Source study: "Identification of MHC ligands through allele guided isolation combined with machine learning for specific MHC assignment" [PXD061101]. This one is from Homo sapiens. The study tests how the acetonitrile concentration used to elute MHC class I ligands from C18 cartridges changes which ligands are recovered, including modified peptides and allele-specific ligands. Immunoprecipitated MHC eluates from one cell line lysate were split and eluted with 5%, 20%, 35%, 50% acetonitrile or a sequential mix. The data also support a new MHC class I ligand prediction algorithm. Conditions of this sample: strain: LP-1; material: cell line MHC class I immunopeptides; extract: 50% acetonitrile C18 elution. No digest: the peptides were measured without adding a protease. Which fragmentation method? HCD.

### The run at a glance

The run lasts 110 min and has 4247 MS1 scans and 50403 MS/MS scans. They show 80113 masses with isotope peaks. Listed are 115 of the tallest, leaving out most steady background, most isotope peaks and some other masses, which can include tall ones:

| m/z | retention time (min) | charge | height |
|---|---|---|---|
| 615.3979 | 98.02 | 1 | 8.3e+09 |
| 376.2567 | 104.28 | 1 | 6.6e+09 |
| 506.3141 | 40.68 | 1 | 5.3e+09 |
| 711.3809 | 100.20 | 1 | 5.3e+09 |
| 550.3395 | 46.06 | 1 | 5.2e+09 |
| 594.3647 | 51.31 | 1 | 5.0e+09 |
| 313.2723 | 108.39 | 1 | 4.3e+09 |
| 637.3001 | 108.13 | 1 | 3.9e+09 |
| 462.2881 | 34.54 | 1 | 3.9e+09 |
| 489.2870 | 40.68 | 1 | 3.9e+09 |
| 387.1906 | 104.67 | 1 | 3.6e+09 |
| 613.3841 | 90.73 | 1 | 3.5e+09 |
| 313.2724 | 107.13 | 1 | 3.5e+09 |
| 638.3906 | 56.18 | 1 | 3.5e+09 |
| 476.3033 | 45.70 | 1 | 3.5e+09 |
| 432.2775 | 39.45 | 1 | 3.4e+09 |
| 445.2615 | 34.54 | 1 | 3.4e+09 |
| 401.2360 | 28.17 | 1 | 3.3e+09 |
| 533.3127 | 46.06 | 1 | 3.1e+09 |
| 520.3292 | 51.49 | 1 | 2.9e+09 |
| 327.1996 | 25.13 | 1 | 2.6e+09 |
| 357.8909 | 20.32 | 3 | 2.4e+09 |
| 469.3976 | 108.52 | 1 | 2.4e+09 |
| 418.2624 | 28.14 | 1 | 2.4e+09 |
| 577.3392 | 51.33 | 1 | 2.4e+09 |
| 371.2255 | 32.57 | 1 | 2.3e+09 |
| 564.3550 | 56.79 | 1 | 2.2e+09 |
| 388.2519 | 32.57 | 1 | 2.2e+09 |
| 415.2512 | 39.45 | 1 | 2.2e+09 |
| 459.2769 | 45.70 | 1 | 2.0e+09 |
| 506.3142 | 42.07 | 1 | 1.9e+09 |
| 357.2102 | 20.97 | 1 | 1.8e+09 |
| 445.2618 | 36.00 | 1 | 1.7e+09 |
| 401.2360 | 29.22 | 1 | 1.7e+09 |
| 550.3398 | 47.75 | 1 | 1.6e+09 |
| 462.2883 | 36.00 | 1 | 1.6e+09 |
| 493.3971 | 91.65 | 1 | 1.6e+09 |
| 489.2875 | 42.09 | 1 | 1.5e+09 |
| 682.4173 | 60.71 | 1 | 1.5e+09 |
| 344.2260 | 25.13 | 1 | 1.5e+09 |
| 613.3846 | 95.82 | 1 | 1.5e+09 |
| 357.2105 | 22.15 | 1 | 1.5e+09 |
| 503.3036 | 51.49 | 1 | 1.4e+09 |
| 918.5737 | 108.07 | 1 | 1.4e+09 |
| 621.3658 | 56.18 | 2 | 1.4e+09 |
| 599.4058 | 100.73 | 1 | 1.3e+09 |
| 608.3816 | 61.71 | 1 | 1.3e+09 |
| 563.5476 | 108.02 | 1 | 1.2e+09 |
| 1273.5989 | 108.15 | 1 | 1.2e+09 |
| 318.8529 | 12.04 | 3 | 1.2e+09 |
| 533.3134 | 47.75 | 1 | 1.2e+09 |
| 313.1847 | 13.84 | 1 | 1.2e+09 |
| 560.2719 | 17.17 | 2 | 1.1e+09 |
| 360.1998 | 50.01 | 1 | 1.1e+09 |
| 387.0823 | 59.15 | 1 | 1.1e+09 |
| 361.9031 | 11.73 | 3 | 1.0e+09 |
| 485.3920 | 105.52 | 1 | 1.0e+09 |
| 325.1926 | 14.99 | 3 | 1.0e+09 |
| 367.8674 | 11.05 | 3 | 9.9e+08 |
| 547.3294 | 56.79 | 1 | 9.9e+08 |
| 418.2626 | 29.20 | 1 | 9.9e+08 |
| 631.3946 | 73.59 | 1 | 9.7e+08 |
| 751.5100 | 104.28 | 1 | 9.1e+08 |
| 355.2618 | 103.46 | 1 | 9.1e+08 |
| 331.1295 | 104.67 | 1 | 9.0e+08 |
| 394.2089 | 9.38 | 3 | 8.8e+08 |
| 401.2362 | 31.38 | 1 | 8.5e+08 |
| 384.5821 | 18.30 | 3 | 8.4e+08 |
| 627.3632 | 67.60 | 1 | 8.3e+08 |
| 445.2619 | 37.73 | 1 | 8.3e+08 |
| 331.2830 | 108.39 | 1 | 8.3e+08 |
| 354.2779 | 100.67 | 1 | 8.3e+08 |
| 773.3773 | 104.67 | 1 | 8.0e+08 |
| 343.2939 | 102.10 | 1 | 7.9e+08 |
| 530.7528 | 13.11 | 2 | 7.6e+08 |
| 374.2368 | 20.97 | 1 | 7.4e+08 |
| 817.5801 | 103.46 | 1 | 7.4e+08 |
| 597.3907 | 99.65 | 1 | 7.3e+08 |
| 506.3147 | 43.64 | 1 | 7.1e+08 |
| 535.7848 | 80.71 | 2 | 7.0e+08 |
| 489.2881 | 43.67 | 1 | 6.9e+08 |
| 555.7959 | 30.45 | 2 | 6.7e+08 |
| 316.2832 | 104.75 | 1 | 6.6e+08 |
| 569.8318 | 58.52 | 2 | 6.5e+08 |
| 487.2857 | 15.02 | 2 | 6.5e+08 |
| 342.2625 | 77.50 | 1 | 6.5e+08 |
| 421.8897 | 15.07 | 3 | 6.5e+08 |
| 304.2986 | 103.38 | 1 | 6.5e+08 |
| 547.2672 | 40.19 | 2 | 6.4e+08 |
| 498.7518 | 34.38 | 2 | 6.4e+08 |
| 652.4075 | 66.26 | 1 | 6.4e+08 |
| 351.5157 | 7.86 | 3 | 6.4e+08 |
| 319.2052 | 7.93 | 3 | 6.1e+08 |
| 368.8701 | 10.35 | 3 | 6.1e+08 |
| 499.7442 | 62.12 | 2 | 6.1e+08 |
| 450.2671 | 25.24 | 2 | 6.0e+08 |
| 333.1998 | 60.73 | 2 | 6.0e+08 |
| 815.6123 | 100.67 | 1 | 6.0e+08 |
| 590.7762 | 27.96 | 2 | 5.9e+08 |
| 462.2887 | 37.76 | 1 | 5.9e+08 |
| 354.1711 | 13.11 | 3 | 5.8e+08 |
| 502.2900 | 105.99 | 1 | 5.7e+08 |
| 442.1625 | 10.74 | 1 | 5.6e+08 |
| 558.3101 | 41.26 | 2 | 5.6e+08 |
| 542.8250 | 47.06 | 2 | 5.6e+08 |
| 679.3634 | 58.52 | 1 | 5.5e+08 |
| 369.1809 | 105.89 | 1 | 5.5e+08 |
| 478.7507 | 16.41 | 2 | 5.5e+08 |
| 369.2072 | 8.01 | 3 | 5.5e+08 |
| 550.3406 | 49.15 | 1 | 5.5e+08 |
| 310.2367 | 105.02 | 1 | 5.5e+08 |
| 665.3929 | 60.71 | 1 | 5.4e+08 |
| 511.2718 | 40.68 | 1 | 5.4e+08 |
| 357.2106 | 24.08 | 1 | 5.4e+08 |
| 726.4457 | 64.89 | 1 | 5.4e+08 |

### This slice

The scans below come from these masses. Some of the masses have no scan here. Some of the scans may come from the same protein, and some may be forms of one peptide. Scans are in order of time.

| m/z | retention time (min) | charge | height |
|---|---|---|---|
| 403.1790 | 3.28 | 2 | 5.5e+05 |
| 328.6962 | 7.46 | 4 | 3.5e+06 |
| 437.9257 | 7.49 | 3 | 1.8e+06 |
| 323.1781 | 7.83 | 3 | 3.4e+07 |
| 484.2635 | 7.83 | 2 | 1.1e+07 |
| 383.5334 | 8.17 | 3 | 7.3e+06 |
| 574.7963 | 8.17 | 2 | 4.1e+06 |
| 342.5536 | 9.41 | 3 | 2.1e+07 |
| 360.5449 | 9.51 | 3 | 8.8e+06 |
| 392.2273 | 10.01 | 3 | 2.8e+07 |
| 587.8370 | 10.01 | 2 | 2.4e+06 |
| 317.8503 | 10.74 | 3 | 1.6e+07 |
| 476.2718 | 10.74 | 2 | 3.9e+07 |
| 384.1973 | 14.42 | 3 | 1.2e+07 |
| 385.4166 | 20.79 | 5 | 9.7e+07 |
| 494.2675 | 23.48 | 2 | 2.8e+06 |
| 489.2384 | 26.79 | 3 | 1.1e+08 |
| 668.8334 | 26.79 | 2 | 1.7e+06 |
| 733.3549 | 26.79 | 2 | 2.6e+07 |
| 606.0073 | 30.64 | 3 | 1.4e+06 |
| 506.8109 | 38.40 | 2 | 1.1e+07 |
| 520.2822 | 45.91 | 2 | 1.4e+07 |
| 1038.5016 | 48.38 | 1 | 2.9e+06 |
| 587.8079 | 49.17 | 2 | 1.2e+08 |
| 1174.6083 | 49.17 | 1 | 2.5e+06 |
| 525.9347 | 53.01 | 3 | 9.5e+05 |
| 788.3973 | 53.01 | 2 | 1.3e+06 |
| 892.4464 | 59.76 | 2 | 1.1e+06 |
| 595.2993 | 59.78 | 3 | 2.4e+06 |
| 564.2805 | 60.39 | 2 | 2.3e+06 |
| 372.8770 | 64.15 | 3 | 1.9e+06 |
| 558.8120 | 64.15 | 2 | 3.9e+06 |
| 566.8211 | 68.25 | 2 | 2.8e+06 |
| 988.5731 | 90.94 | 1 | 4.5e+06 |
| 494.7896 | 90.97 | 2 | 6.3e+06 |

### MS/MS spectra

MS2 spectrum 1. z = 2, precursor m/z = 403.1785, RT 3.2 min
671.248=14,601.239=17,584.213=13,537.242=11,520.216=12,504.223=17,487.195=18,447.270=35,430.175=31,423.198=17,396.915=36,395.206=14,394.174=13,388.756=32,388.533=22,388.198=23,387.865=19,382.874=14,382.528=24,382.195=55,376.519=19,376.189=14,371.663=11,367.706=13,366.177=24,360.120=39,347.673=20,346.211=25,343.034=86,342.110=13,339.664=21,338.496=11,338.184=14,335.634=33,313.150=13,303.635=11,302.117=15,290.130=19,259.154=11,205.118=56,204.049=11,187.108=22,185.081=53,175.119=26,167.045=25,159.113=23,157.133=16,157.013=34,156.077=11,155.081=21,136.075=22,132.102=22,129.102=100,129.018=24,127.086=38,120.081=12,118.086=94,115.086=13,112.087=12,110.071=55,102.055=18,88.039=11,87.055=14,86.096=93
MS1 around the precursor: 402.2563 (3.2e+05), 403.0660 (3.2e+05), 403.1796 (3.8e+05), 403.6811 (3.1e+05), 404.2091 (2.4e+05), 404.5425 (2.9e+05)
Peak identities: 118.086 y1 +V, 205.118 y2 +S, 155.081 b2 +GP, 302.117 b3 +M[Oxidation], 430.175 b5 +GA, 487.195 b6 +G, 601.239 b7 +N, 187.108 y2-18, 366.177 b5-64, 423.198 b6-64, 537.242 b7-64, 584.213 b7-17, 671.248 b8-17, 127.086 a2, 394.174 precursor-18^2, 87.055 imm(N)
Top hit: GPM[Oxidation]GAGNSV 0.99

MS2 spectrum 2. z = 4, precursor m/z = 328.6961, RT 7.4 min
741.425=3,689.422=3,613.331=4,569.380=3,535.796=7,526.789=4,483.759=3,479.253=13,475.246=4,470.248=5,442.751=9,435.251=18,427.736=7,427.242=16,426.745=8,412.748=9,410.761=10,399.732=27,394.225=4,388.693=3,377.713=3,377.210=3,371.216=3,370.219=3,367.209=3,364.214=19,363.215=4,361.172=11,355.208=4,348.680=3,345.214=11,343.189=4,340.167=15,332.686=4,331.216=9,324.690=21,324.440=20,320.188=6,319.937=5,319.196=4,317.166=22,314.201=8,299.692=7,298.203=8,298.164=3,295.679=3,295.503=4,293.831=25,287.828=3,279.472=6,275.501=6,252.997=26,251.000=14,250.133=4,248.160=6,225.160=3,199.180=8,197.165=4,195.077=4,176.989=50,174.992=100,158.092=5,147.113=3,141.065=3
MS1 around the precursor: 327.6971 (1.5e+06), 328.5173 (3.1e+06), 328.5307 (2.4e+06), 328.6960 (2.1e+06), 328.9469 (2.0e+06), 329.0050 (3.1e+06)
Peak identities: 147.113 y1 +K, 248.160 y2 +T, 613.331 y5 +EVH, 741.425 y6 +K, 371.216 y6^2, 479.253 y8^2 +SE, 535.796 y9^2 +L, 367.209 y3-18, 298.164 y5-18^2, 470.248 y8-18^2, 526.789 y9-18^2, 225.160 b2-17, 324.440 precursor-17^4, 324.690 precursor-17^4 iso1
Top hit: KLLSEKEVHTK 0.90

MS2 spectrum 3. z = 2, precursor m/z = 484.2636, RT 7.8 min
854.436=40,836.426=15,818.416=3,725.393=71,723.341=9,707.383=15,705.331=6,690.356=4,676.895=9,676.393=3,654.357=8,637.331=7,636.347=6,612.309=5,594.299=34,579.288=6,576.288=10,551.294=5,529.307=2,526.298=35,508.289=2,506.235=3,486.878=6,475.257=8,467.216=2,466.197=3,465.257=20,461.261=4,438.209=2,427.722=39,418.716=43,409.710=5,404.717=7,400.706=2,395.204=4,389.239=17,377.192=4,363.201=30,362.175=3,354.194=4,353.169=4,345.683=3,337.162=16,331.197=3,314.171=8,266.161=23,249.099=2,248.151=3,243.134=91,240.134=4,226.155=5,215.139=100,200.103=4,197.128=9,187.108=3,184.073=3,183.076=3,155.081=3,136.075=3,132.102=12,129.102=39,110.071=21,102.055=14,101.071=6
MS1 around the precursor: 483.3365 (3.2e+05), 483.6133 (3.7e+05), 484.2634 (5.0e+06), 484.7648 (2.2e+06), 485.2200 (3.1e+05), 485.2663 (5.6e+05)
Peak identities: 132.102 y1 +L, 389.239 y3 +KE, 526.298 y4 +H, 654.357 y5 +Q, 725.393 y6 +A, 363.201 y6^2, 854.436 y7 +E, 427.722 y7^2, 243.134 b2 +LE, 314.171 b3 +A, 579.288 b5 +QH, 707.383 b6 +K, 354.194 b6^2, 836.426 b7 +E, 418.716 b7^2, 508.289 y4-18, 636.347 y5-18, 637.331 y5-17, 690.356 b6-17, 345.683 b6-17^2, 818.416 b7-18, 409.710 b7-18^2, 215.139 a2, 551.294 a5, 475.257 precursor-18^2, 200.103 AQ internal, 266.161 HK internal, 337.162 AQH internal, 377.192 HKE-18 internal, 395.204 HKE internal, 465.257 AQHK internal, 101.071 imm(Q), 102.055 imm(E), 110.071 imm(H)
Top hit: LEAQHKEL 0.99

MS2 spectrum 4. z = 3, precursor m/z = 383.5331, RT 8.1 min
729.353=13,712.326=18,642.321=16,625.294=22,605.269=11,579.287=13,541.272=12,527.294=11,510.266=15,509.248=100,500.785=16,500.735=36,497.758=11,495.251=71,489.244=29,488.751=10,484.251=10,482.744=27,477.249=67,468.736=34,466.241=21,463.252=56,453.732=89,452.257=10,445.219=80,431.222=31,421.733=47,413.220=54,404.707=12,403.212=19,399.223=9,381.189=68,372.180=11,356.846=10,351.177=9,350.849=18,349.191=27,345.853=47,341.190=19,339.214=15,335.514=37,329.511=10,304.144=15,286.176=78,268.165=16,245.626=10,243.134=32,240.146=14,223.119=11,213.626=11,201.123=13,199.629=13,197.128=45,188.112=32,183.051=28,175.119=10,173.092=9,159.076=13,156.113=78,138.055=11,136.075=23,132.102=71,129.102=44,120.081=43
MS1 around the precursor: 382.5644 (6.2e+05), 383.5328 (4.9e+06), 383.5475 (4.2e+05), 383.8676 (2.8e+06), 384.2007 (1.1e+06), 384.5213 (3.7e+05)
Peak identities: 132.102 y1 +L, 304.144 b2 +M[Oxidation]R, 403.212 b3 +V, 245.626 b4^2 +S, 605.269 b5 +D, 381.189 b6^2 +R, 445.219 b7^2 +Q, 509.248 b8^2 +Q, 243.134 y2-17, 527.294 y4-17, 642.321 y5-17, 729.353 y6-17, 240.146 b2-64, 339.214 b3-64, 541.272 b5-64, 372.180 b6-18^2, 500.735 b8-17^2
Top hit: M[Oxidation]RVSDRQQL 0.99

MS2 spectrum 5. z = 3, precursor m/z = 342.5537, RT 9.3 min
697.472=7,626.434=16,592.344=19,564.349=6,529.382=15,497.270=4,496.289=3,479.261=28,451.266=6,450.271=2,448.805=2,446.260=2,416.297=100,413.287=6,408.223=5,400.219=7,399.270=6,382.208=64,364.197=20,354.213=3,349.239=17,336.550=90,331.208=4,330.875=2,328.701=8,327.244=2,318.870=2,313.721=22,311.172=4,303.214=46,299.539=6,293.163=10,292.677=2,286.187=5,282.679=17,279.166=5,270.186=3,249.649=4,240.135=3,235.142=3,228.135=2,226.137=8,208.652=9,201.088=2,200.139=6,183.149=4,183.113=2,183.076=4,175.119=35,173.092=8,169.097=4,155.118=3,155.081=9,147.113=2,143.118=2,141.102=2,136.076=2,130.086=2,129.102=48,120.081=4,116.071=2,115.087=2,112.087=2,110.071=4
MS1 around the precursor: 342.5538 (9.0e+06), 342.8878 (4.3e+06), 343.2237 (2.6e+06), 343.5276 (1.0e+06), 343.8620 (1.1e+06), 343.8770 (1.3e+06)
Peak identities: 175.119 y1 +R, 303.214 y2 +K, 416.297 y3 +L, 208.652 y3^2, 529.382 y4 +I, 626.434 y5 +P, 313.721 y5^2, 697.472 y6 +A, 349.239 y6^2, 413.287 y7^2 +K, 448.805 y8^2 +A, 299.539 y8^3, 201.088 b2 +EA, 400.219 b4 +KA, 497.270 b5 +P, 286.187 y2-17, 399.270 y3-17, 200.139 y3-17^2, 183.076 b2-18, 311.172 b3-18, 382.208 b4-18, 479.261 b5-18, 240.135 b5-18^2, 592.344 b6-18, 173.092 a2, 336.550 precursor-18^3, 141.102 AP-28 internal, 169.097 AP internal, 112.087 imm(R-17)
Top hit: EAKAPILKR 0.99

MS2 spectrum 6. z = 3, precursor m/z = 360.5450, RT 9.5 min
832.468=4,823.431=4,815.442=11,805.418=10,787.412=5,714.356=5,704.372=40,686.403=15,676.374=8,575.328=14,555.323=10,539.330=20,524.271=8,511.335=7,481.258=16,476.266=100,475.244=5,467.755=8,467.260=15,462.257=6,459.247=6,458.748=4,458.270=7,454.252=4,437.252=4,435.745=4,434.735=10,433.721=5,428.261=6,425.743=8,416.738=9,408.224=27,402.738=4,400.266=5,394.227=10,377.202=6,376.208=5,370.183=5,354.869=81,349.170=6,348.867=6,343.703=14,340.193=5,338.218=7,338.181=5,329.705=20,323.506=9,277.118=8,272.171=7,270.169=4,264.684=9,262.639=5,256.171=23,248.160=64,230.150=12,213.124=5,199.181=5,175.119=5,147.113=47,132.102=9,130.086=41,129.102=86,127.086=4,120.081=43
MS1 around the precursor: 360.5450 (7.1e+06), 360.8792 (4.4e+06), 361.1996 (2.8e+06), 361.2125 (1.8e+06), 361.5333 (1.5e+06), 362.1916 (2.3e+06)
Peak identities: 147.113 y1 +K, 248.160 y2 +T, 377.202 y3 +E, 524.271 y4 +F, 262.639 y4^2, 425.743 y7^2 +RGI, 476.266 y8^2 +T, 230.150 b2 +KT, 832.468 b7, 416.738 b7^2, 467.260 b8^2 +T, 129.102 y1-18, 130.086 y1-17, 467.755 y8-17^2, 213.124 b2-17, 539.330 b5-17, 270.169 b5-17^2, 686.403 b6-17, 343.703 b6-17^2, 815.442 b7-17, 408.224 b7-17^2, 458.748 b8-17^2, 354.869 precursor-17^3, 277.118 FE internal, 428.261 TRGI internal, 120.081 imm(F)
Top hit: KTRGIFETK 0.99

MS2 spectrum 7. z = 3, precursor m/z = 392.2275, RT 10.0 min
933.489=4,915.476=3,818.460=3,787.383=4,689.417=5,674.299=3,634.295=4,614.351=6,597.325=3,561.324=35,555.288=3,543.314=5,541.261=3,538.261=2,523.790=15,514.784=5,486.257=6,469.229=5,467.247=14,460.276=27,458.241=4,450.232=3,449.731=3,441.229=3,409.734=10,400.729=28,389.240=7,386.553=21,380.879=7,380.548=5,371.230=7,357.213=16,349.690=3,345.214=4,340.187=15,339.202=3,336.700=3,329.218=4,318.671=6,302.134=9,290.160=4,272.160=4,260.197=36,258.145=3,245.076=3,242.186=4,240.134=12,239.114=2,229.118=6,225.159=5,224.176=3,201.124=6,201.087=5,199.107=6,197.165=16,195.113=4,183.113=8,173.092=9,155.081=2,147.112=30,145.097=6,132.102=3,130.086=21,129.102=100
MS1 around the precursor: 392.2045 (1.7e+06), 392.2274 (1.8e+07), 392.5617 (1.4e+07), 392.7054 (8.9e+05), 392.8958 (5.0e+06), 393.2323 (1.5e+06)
Peak identities: 147.112 y1 +K, 260.197 y2 +L, 389.240 y3 +E, 460.276 y4 +A, 561.324 y5 +T, 689.417 y6 +K, 345.214 y6^2, 818.460 y7 +E, 409.734 y7^2, 933.489 y8 +D, 467.247 y8^2, 523.790 y9^2 +I, 242.186 b2 +KI, 357.213 b3 +D, 486.257 b4 +E, 614.351 b5 +K, 915.476 b8 +TAE, 458.241 b8^2, 514.784 b9^2 +L, 129.102 y1-18, 130.086 y1-17, 371.230 y3-18, 543.314 y5-18, 272.160 y5-18^2, 336.700 y6-17^2, 400.729 y7-18^2, 224.176 b2-18, 225.159 b2-17, 339.202 b3-18, 340.187 b3-17, 469.229 b4-17, 597.325 b5-17, 349.690 b6-17^2, 449.731 b8-17^2, 329.218 a3, 386.553 precursor-17^3, 145.097 TA-28 internal, 155.081 TA-18 internal, 173.092 TA internal, 201.087 AE internal, 201.124 ID-28 internal, 229.118 ID internal, 240.134 EK-18 internal, 245.076 DE internal, 258.145 EK internal, 302.134 TAE internal, 450.232 b8-17^2 iso1
Top hit: KIDEKTAELK 0.99

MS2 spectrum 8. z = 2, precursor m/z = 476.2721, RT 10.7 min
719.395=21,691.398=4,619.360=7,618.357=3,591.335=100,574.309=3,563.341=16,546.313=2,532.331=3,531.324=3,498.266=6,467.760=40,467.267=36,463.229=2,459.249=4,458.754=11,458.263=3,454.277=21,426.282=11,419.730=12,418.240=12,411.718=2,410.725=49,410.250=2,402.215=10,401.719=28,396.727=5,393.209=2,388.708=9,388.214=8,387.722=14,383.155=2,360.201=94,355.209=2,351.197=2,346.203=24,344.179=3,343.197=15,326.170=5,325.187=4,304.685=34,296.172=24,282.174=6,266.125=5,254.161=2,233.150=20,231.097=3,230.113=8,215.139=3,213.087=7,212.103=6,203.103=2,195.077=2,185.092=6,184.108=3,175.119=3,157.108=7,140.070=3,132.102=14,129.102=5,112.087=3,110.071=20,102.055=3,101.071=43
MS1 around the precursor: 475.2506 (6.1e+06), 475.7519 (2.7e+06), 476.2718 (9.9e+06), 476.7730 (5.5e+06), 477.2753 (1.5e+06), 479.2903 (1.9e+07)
Peak identities: 132.102 y1 +L, 233.150 y2 +T, 498.266 y4 +HQ, 254.161 b2 +RP, 355.209 b3 +T, 454.277 b4 +V, 591.335 b5 +H, 296.172 b5^2, 719.395 b6 +Q, 360.201 b6^2, 410.725 b7^2 +T, 215.139 y2-18, 343.197 y3-18, 344.179 y3-17, 574.309 b5-17, 351.197 b6-18^2, 401.719 b7-18^2, 402.215 b7-17^2, 426.282 a4, 563.341 a5, 691.398 a6, 467.267 precursor-18^2, 467.760 precursor-17^2, 212.103 QT-18 internal, 230.113 QT internal, 266.125 HQ internal, 101.071 imm(Q), 110.071 imm(H), 112.087 imm(R-17)
Top hit: RPTVHQTL 0.99

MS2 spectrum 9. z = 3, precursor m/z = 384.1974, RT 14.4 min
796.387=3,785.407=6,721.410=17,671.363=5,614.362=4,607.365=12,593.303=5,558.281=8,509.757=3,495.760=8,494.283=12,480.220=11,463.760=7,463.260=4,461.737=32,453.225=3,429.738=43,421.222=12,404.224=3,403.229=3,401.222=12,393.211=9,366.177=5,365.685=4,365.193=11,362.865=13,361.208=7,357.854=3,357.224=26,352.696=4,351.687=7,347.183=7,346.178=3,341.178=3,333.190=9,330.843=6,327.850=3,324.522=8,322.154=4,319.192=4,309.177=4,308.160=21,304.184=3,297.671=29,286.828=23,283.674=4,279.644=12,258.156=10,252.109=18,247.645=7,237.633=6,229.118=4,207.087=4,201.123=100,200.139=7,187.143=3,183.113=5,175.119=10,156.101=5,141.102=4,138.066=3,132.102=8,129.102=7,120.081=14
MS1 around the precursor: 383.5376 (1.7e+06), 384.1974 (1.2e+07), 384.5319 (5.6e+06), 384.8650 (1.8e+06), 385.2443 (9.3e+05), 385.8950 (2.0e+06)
Peak identities: 175.119 y1 +R, 322.154 y2 +M[Oxidation], 421.222 y3 +V, 558.281 y4 +H, 279.644 y4^2, 671.363 y5 +I, 785.407 y6 +N, 393.211 y6^2, 461.737 y7^2 +H, 308.160 y7^3, 229.118 b2 +DI, 366.177 b3 +H, 480.220 b4 +N, 593.303 b5 +I, 365.685 b6^2 +H, 258.156 y2-64, 357.224 y3-64, 494.283 y4-64, 247.645 y4-64^2, 607.365 y5-64, 721.410 y6-64, 361.208 y6-64^2, 429.738 y7-64^2, 453.225 y7-17^2, 201.123 a2, 362.865 precursor-64^3, 365.193 IHN internal
Top hit: DIHNIHVM[Oxidation]R 0.99

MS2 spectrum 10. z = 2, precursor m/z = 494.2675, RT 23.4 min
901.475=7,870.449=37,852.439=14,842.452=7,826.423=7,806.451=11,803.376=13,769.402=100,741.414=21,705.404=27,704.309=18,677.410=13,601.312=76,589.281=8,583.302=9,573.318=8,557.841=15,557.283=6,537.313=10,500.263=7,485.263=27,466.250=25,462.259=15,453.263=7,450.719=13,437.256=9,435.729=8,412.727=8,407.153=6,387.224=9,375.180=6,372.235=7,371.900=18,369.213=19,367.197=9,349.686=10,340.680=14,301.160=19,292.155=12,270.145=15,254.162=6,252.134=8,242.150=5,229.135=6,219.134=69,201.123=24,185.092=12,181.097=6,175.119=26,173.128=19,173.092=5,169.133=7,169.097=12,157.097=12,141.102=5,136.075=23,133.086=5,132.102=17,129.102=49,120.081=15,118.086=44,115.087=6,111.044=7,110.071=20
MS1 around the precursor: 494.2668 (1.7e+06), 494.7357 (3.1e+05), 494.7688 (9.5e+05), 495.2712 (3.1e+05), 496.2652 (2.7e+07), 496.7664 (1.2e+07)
Peak identities: 118.086 y1 +V, 219.134 y2 +T, 387.224 y4 +PA, 254.162 b2 +RP, 500.263 b4 +M[Oxidation]V, 601.312 b5 +T, 301.160 b5^2, 349.686 b6^2 +P, 769.402 b7 +A, 870.449 b8 +T, 435.729 b8^2, 201.123 y2-18, 369.213 y4-18, 537.313 b5-64, 583.302 b5-18, 292.155 b5-18^2, 340.680 b6-18^2, 705.404 b7-64, 806.451 b8-64, 852.439 b8-18, 573.318 a5, 842.452 a8, 485.263 precursor-18^2, 141.102 PA-28 internal, 169.097 PA internal, 173.092 AT internal, 252.134 TPA-18 internal, 270.145 TPA internal
Top hit: RPM[Oxidation]VTPATV 0.99

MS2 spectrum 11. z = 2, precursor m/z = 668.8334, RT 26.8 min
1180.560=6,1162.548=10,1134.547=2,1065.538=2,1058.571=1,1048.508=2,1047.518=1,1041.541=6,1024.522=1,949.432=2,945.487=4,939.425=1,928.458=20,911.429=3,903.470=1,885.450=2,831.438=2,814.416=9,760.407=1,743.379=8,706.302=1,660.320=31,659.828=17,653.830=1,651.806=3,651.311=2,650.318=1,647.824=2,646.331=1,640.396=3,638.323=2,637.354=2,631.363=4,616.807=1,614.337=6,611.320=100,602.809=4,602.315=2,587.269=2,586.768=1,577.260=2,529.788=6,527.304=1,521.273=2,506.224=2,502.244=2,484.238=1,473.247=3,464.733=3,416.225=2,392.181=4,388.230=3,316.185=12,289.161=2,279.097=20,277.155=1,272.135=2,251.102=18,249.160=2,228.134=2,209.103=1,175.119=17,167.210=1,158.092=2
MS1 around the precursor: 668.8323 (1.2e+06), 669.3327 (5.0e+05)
Peak identities: 175.119 y1 +R, 289.161 y2 +N, 388.230 y3 +V, 631.363 y5 +SR, 316.185 y5^2, 760.407 y6 +E, 831.438 y7 +A, 416.225 y7^2, 945.487 y8 +N, 473.247 y8^2, 1058.571 y9 +L, 529.788 y9^2, 611.320 y10^2 +Y, 279.097 b2 +DY, 392.181 b3 +L, 506.224 b4 +N, 577.260 b5 +A, 706.302 b6 +E, 949.432 b8 +SR, 1048.508 b9 +V, 1162.548 b10 +N, 158.092 y1-17, 272.135 y2-17, 527.304 y4-17, 614.337 y5-17, 743.379 y6-17, 814.416 y7-17, 928.458 y8-17, 464.733 y8-17^2, 1041.541 y9-17, 521.273 y9-17^2, 602.315 y10-18^2, 602.809 y10-17^2, 251.102 a2, 1134.547 a10, 659.828 precursor-18^2, 660.320 precursor-17^2, 228.134 LN internal, 249.160 YL-28 internal, 277.155 YL internal
Top hit: DYLNAESRVNR 0.99

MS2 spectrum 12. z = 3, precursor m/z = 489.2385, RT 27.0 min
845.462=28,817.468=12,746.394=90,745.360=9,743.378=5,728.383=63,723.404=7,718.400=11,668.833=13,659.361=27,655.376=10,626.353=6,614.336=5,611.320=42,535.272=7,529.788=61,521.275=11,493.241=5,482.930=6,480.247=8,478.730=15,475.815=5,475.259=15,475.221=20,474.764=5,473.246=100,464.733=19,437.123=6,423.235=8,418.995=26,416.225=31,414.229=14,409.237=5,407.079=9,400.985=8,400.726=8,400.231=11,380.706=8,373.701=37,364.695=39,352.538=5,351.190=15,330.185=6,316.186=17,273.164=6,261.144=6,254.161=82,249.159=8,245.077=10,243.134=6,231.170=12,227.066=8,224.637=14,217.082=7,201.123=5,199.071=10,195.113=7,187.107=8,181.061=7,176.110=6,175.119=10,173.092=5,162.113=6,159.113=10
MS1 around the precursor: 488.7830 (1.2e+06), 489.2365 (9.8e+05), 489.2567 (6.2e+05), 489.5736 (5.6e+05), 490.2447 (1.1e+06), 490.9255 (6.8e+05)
Against scan 11, the neutral mass is about 129.04 Da heavier. Shared peaks include scan 11's y1, y5^2, y7^2, y8^2, y9^2 and y10^2.
Peak identities: 175.119 y1 +R, 316.186 y5^2, 380.706 y6^2 +E, 416.225 y7^2 +A, 473.246 y8^2 +N, 529.788 y9^2 +L, 611.320 y10^2 +Y, 668.833 y11^2 +D, 245.077 b2 +ED, 614.336 y5-17, 743.378 y6-17, 464.733 y8-17^2, 521.275 y9-17^2, 227.066 b2-18, 217.082 a2
Top hit: EDYLNAESRVNR 0.99

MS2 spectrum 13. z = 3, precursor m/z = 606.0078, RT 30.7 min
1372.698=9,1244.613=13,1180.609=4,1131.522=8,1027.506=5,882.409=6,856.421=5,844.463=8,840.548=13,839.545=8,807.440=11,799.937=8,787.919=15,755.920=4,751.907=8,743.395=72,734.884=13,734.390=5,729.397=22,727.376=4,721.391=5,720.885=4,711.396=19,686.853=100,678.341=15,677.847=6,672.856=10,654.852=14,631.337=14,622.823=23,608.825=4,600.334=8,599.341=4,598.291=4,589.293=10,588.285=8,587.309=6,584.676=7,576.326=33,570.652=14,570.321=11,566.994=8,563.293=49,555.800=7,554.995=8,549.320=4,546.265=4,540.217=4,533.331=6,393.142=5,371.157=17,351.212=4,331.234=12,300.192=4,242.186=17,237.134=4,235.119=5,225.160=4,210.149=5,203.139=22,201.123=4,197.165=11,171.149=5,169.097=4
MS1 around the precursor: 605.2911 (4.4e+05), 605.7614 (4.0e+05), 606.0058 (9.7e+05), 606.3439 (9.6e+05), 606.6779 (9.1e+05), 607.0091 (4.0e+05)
Peak identities: 203.139 y2 +IA, 331.234 y3 +K, 787.919 y14^2, 844.463 y15^2 +I, 242.186 b2 +KI, 587.309 b10^2, 622.823 b11^2 +A, 1372.698 b12 +Q, 686.853 b12^2, 743.395 b13^2 +I, 807.440 b14^2 +K, 755.920 y14-64^2, 225.160 b2-17, 677.847 b12-18^2, 678.341 b12-17^2, 734.390 b13-18^2, 734.884 b13-17^2, 584.676 precursor-64^3, 600.334 precursor-17^3
Top hit: KINEIRQM[Oxidation]SGAQIKIA 0.90

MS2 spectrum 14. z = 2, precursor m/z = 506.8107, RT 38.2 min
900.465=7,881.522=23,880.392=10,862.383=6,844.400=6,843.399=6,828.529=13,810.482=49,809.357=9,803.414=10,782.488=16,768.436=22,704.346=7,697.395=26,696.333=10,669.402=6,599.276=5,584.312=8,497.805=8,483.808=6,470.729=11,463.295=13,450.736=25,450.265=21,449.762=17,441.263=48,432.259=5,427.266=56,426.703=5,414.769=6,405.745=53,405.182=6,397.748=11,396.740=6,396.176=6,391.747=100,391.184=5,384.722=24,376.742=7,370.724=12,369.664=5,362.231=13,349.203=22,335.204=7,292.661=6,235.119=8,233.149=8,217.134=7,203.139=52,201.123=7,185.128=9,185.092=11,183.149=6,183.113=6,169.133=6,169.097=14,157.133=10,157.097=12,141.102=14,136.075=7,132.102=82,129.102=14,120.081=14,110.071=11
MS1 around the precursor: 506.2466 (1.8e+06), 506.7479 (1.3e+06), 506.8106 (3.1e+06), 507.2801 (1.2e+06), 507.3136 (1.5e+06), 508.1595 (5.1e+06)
Peak identities: 132.102 y1 +L, 203.139 y2 +A, 828.529 y7, 414.769 y7^2, 463.295 y8^2 +P, 185.092 b2 +SP, 584.312 b5 +KRD, 292.661 b5^2, 697.395 b6 +L, 349.203 b6^2, 810.482 b7 +I, 405.745 b7^2, 881.522 b8 +A, 441.263 b8^2, 185.128 y2-18, 396.740 b7-18^2, 432.259 b8-18^2, 157.097 a2, 669.402 a6, 782.488 a7, 497.805 precursor-18^2
Top hit: SPKRDLIAL 0.99

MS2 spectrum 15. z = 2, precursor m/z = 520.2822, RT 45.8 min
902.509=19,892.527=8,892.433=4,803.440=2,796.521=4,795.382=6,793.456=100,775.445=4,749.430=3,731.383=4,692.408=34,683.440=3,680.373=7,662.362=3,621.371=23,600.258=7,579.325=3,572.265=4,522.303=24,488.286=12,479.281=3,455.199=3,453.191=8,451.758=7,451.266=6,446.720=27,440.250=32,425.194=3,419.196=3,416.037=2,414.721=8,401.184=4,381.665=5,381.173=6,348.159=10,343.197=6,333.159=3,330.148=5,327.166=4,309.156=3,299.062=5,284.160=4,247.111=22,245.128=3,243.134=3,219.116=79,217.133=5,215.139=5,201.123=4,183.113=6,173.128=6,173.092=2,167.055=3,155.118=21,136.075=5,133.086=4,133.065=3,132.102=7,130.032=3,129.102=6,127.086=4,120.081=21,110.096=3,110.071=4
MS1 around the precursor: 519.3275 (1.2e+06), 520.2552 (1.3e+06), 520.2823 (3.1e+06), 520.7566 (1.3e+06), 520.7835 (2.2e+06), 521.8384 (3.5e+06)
Peak identities: 132.102 y1 +L, 451.266 y3 +YR, 522.303 y4 +A, 621.371 y5 +V, 692.408 y6 +A, 793.456 y7 +T, 892.527 y8 +V, 247.111 b2 +M[Oxidation]V, 348.159 b3 +T, 419.196 b4 +A, 775.445 y7-18, 183.113 b2-64, 284.160 b3-64, 330.148 b3-18, 401.184 b4-18, 219.116 a2, 488.286 precursor-64^2, 173.092 TA internal, 173.128 VT-28 internal, 201.123 VT internal, 136.075 imm(Y)
Top hit: M[Oxidation]VTAVAYRL 0.99
Likely interfering peptide: FPM[Oxidation]AHPPNL (2+, m/z 520.25): 245.128 b2, 343.197 y3, 440.250 y4, 600.258 b5, 795.382 y7, 892.433 y8

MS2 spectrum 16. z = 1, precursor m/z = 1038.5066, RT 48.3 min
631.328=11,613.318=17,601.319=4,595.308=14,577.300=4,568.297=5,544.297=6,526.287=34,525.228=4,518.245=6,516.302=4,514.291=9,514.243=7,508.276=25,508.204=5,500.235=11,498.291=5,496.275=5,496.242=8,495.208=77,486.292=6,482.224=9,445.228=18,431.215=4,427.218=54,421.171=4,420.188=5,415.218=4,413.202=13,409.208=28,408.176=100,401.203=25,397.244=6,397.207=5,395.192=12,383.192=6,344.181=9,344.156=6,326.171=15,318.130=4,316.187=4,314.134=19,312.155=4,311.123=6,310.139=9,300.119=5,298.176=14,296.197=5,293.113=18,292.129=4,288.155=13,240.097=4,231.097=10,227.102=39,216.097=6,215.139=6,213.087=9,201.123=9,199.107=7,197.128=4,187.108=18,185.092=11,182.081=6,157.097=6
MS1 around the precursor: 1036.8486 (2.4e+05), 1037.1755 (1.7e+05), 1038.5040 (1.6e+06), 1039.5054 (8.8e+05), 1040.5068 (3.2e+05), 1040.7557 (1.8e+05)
Peak identities: 182.081 y1 +Y, 311.123 y2 +E, 408.176 y3 +P, 495.208 y4 +S, 231.097 b2 +ET, 344.181 b3 +I, 445.228 b4 +T, 544.297 b5 +V, 631.328 b6 +S, 293.113 y2-18, 427.218 b4-18, 526.287 b5-18, 613.318 b6-18, 316.187 a3, 516.302 a5, 157.097 SP-28 internal, 185.092 SP internal, 187.108 VS internal, 197.128 TI-18 internal, 199.107 PE-28 internal, 201.123 TV internal, 215.139 TI internal, 227.102 PE internal, 288.155 TVS internal, 314.134 SPE internal, 413.202 VSPE internal
Top hit: ETITVSPEY 0.90

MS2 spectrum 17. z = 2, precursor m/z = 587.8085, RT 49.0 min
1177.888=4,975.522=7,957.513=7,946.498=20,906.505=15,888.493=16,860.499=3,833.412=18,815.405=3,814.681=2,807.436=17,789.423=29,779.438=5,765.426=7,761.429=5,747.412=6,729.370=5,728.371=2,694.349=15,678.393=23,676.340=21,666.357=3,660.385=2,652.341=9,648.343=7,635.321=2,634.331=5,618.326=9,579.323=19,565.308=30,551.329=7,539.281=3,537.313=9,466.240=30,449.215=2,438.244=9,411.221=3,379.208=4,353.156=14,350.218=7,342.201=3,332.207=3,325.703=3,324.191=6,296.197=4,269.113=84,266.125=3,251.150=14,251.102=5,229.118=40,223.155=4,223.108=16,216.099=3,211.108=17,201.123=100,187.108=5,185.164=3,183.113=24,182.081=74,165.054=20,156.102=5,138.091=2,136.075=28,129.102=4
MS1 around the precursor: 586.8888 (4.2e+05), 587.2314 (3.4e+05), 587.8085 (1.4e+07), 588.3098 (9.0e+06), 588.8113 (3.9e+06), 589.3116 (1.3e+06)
Peak identities: 182.081 y1 +Y, 269.113 y2 +S, 618.326 y5 +HLV, 833.412 y7 +SQ, 946.498 y8 +I, 229.118 b2 +EV, 342.201 b3 +I, 694.349 b6 +SQH, 807.436 b7 +L, 906.505 b8 +V, 251.102 y2-18, 728.371 y6-18, 815.405 y7-18, 211.108 b2-18, 324.191 b3-18, 411.221 b4-18, 539.281 b5-18, 676.340 b6-18, 789.423 b7-18, 888.493 b8-18, 975.522 b9-18, 201.123 a2, 666.357 a6, 779.438 a7, 187.108 VS internal, 216.099 SQ internal, 223.155 HL-28 internal, 251.150 HL internal, 266.125 QH internal, 350.218 HLV internal, 353.156 SQH internal, 379.208 QHL internal, 466.240 ISQH internal, 136.075 imm(Y)
Top hit: EVISQHLVSY 0.99

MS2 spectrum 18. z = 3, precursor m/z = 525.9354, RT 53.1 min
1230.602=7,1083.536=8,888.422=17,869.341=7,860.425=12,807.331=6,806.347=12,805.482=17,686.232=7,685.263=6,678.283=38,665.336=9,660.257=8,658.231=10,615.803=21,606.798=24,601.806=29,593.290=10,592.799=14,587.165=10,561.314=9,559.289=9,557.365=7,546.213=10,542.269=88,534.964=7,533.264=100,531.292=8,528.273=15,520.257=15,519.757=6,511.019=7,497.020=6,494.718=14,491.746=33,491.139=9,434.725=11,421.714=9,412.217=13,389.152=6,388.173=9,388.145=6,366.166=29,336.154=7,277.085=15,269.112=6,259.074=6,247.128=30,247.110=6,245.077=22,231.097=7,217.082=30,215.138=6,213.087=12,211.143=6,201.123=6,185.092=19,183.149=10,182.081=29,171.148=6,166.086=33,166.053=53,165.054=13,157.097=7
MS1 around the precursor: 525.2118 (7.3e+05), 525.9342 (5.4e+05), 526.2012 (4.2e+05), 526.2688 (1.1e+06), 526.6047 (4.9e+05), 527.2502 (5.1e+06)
Peak identities: 247.128 y2 +VE, 434.725 b7^2, 491.746 b8^2 +N, 1083.536 b9 +T, 542.269 b9^2, 1230.602 b10 +F, 615.803 b10^2, 665.336 b11^2 +V, 533.264 b9-18^2, 606.798 b10-18^2, 520.257 precursor-17^3
Top hit: NAIRHFENTFVVE 0.90

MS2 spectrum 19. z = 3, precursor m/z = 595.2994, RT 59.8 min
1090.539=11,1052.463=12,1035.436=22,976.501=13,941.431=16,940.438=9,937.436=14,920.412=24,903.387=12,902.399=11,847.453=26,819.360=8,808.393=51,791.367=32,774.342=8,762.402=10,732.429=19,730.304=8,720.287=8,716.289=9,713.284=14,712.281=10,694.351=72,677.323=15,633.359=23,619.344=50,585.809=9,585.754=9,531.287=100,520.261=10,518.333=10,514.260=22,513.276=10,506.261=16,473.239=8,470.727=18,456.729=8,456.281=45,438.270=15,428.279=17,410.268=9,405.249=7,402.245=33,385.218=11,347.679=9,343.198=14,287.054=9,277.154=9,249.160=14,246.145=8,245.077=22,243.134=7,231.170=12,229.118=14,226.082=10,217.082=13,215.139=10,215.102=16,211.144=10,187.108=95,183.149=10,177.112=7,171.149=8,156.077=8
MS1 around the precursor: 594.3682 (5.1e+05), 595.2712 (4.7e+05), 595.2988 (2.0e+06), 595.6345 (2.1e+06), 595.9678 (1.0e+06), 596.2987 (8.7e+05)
Peak identities: 246.145 y2 +IN, 402.245 y3 +R, 531.287 y4 +E, 694.351 y5 +Y, 347.679 y5^2, 808.393 y6 +N, 937.436 y7 +E, 1052.463 y8 +D, 215.102 b2 +DV, 343.198 b3 +K, 456.281 b4 +I, 619.344 b5 +Y, 732.429 b6 +L, 847.453 b7 +D, 976.501 b8 +E, 1090.539 b9 +N, 229.118 y2-17, 385.218 y3-17, 513.276 y4-18, 514.260 y4-17, 677.323 y5-17, 791.367 y6-17, 920.412 y7-17, 1035.436 y8-17, 438.270 b4-18, 187.108 a2, 217.082 DE-28 internal, 245.077 DE internal, 249.160 IY-28 internal, 277.154 IY internal, 405.249 KIY internal, 518.333 KIYL internal
Top hit: DVKIYLDENYERIN 0.99

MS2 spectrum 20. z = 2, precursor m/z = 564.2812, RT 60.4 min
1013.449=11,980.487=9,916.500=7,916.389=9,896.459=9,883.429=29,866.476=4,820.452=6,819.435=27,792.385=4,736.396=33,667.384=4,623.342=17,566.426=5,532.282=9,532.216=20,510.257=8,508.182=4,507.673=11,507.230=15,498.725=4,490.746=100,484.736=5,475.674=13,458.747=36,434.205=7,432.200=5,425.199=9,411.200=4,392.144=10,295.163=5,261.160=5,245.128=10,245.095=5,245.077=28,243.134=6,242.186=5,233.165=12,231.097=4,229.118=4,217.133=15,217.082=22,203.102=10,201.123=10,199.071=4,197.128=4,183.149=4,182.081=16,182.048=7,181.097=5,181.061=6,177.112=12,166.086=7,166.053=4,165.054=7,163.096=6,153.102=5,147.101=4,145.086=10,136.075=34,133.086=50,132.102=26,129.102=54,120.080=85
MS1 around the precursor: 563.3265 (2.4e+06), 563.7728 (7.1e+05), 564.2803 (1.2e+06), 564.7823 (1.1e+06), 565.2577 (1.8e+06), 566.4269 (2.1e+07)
Peak identities: 132.102 y1 +I, 295.163 y2 +Y, 736.396 y6, 883.429 y7 +M[Oxidation], 980.487 y8 +P, 490.746 y8^2, 245.128 b2 +FP, 498.725 b8^2, 819.435 y7-64, 458.747 y8-64^2, 217.133 a2, 532.282 precursor-64^2, 120.080 imm(F), 136.075 imm(Y)
Top hit: FPM[Oxidation]GDRLYI 0.98

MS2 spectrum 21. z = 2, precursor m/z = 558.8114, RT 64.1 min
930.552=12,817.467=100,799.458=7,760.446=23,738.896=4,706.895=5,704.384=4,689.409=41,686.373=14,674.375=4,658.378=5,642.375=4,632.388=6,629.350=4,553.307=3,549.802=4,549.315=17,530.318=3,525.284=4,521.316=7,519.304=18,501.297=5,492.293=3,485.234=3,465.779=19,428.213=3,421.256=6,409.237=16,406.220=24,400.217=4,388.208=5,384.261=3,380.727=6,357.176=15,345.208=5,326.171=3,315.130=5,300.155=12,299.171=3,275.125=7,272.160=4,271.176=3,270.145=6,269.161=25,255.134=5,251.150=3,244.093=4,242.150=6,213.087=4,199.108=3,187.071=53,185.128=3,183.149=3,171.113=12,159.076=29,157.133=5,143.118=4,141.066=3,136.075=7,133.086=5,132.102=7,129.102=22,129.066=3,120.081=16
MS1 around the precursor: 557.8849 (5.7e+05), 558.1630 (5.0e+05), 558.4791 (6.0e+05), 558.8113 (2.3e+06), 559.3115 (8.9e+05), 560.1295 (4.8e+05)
Peak identities: 132.102 y1 +L, 269.161 y2 +H, 406.220 y3 +H, 519.304 y4 +L, 632.388 y5 +I, 689.409 y6 +G, 345.208 y6^2, 760.446 y7 +A, 380.727 y7^2, 817.467 y8 +G, 409.237 y8^2, 930.552 y9 +L, 465.779 y9^2, 501.297 y10^2 +A, 187.071 b2 +DA, 300.155 b3 +L, 357.176 b4 +G, 428.213 b5 +A, 485.234 b6 +G, 251.150 y2-18, 388.208 y3-18, 159.076 a2, 272.160 a3, 400.217 a5, 549.802 precursor-18^2, 129.066 GA internal, 143.118 LG-28 internal, 157.133 AL-28 internal, 171.113 LG internal, 185.128 AL internal, 242.150 ALG internal, 275.125 HH internal, 299.171 LGAG internal, 421.256 GILH internal
Top hit: DALGAGILHHL 0.99

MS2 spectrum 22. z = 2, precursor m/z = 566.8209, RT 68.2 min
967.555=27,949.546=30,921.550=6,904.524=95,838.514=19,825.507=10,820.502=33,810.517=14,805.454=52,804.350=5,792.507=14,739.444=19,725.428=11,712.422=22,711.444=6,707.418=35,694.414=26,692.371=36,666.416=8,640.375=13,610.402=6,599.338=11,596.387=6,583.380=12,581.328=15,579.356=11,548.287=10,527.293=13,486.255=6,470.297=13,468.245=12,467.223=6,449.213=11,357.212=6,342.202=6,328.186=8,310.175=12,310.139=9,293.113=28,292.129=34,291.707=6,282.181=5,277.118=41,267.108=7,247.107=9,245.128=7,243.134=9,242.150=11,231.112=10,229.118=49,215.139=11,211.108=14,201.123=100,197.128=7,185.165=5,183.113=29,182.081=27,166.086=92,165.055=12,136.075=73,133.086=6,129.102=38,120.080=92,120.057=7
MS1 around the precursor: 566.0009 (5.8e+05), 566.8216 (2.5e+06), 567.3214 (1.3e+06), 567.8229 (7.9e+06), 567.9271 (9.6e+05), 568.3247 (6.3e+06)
Peak identities: 166.086 y1 +F, 692.371 y5, 805.454 y6 +I, 904.524 y7 +V, 229.118 b2 +EV, 328.186 b3 +V, 725.428 b6 +IRQ, 838.514 b7 +L, 967.555 b8 +E, 277.118 y2-18, 211.108 b2-18, 310.175 b3-18, 579.356 b5-18, 707.418 b6-18, 820.502 b7-18, 949.546 b8-18, 201.123 a2, 810.517 a7, 215.139 LE-28 internal, 242.150 QL internal, 243.134 LE internal, 527.293 RQLE internal, 120.080 imm(F)
Top hit: EVVIRQLEF 0.99

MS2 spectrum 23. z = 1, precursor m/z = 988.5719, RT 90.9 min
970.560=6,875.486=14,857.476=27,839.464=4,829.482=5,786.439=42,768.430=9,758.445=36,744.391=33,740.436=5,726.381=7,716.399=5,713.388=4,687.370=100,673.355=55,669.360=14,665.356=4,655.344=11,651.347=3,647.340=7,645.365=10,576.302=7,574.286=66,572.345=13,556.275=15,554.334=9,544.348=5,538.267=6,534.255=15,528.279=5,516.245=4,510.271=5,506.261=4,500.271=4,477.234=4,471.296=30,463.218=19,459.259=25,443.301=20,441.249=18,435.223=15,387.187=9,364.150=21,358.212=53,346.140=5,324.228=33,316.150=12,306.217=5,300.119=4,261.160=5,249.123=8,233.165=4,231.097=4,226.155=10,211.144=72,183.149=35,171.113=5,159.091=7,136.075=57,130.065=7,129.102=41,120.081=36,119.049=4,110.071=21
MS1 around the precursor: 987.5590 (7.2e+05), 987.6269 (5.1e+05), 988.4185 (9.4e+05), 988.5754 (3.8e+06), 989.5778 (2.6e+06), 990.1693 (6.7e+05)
Peak identities: 665.356 y6, 875.486 y8 +PI, 211.144 b2 +IP, 324.228 b3 +I, 471.296 b4 +F, 572.345 b5 +T, 687.370 b6 +D, 786.439 b7 +V, 857.476 b8 +A, 500.271 y5-18, 647.340 y6-18, 554.334 b5-18, 669.360 b6-18, 768.430 b7-18, 839.464 b8-18, 183.149 a2, 443.301 a4, 544.348 a5, 758.445 a7, 829.482 a8, 970.560 precursor-18, 316.150 TDV internal, 346.140 FTD-18 internal, 358.212 PIF internal, 364.150 FTD internal, 387.187 TDVA internal, 459.259 PIFT internal, 463.218 FTDV internal, 477.234 IFTD internal, 574.286 PIFTD internal, 673.355 PIFTDV internal, 120.081 imm(F)
Top hit: IPIFTDVAL 0.99

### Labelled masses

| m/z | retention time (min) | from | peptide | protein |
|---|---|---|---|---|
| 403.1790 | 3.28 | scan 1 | GPM[Oxidation]GAGNSV | NCOA6 |
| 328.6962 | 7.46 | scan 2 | KLLSEKEVHTK | TPR |
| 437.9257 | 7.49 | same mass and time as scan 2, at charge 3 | KLLSEKEVHTK | TPR |
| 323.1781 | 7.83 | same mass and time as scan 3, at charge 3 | LEAQHKEL | SEPTIN7 |
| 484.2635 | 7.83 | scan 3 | LEAQHKEL | SEPTIN7 |
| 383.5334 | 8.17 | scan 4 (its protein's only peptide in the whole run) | M[Oxidation]RVSDRQQL | ATF7IP (rests on one peptide) |
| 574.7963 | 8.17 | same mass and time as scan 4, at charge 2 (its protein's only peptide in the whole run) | M[Oxidation]RVSDRQQL | ATF7IP (rests on one peptide) |
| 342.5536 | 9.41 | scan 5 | EAKAPILKR | TPR |
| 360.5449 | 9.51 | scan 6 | KTRGIFETK | HK1 (or a close relative) |
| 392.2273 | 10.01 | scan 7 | KIDEKTAELK | NUF2 |
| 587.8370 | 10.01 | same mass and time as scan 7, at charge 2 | KIDEKTAELK | NUF2 |
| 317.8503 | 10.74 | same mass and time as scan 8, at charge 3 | RPTVHQTL | ZMIZ1 |
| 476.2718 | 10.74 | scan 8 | RPTVHQTL | ZMIZ1 |
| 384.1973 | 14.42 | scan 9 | DIHNIHVM[Oxidation]R | MTM1 (or a close relative) |
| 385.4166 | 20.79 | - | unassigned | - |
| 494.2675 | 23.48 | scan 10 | RPM[Oxidation]VTPATV | TPR |
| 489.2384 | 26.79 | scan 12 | EDYLNAESRVNR | SEPTIN7 |
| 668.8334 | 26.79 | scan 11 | DYLNAESRVNR | SEPTIN7 |
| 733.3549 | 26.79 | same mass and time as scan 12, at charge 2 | EDYLNAESRVNR | SEPTIN7 |
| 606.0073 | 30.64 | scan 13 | KINEIRQM[Oxidation]SGAQIKIA | PCBP2 (or a close relative) |
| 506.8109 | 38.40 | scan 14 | SPKRDLIAL | ANAPC4 |
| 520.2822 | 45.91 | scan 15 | M[Oxidation]VTAVAYRL | HK1 (or a close relative) |
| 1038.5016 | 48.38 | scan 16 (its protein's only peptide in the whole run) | ETITVSPEY | HSPA13 (rests on one peptide) |
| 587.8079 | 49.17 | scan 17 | EVISQHLVSY | TPR |
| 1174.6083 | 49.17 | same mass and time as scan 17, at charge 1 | EVISQHLVSY | TPR |
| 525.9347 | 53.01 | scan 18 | NAIRHFENTFVVE | ITM2C |
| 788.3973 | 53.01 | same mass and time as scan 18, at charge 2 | NAIRHFENTFVVE | ITM2C |
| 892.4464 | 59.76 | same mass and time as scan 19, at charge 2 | DVKIYLDENYERIN | ITM2C |
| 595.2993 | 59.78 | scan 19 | DVKIYLDENYERIN | ITM2C |
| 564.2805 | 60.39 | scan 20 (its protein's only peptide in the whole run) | FPM[Oxidation]GDRLYI | PSMB3 (rests on one peptide) |
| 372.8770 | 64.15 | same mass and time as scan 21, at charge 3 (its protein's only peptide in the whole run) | DALGAGILHHL | SLC1A4 (rests on one peptide) |
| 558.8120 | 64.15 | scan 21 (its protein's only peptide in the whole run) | DALGAGILHHL | SLC1A4 (rests on one peptide) |
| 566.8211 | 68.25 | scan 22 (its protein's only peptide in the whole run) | EVVIRQLEF | PTCD1 (rests on one peptide) |
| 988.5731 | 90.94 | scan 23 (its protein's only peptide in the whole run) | IPIFTDVAL | GTF3C4 (rests on one peptide) |
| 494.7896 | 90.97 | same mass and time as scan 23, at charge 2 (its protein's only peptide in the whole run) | IPIFTDVAL | GTF3C4 (rests on one peptide) |

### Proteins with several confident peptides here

- Scans 2, 5, 10 and 17: 4 peptides of Nucleoprotein TPR (TPR, P12270). These scans cover residues 431-439, 531-540, 1356-1366 and 1698-1706 of its 2363 residues.
- Scans 3, 11 and 12: 3 peptides of Septin-7 (SEPTIN7, Q16181). These scans cover residues 139-150 and 390-397 of its 437 residues.
- Scans 6 and 15: 2 peptides of Hexokinase-1 (HK1, P19367). These scans cover residues 455-463 and 777-785 of its 917 residues. Each could also come from a close relative.
- Scans 18 and 19: 2 peptides of Integral membrane protein 2C (ITM2C, Q9NQX7). These scans cover residues 117-130 and 248-260 of its 267 residues.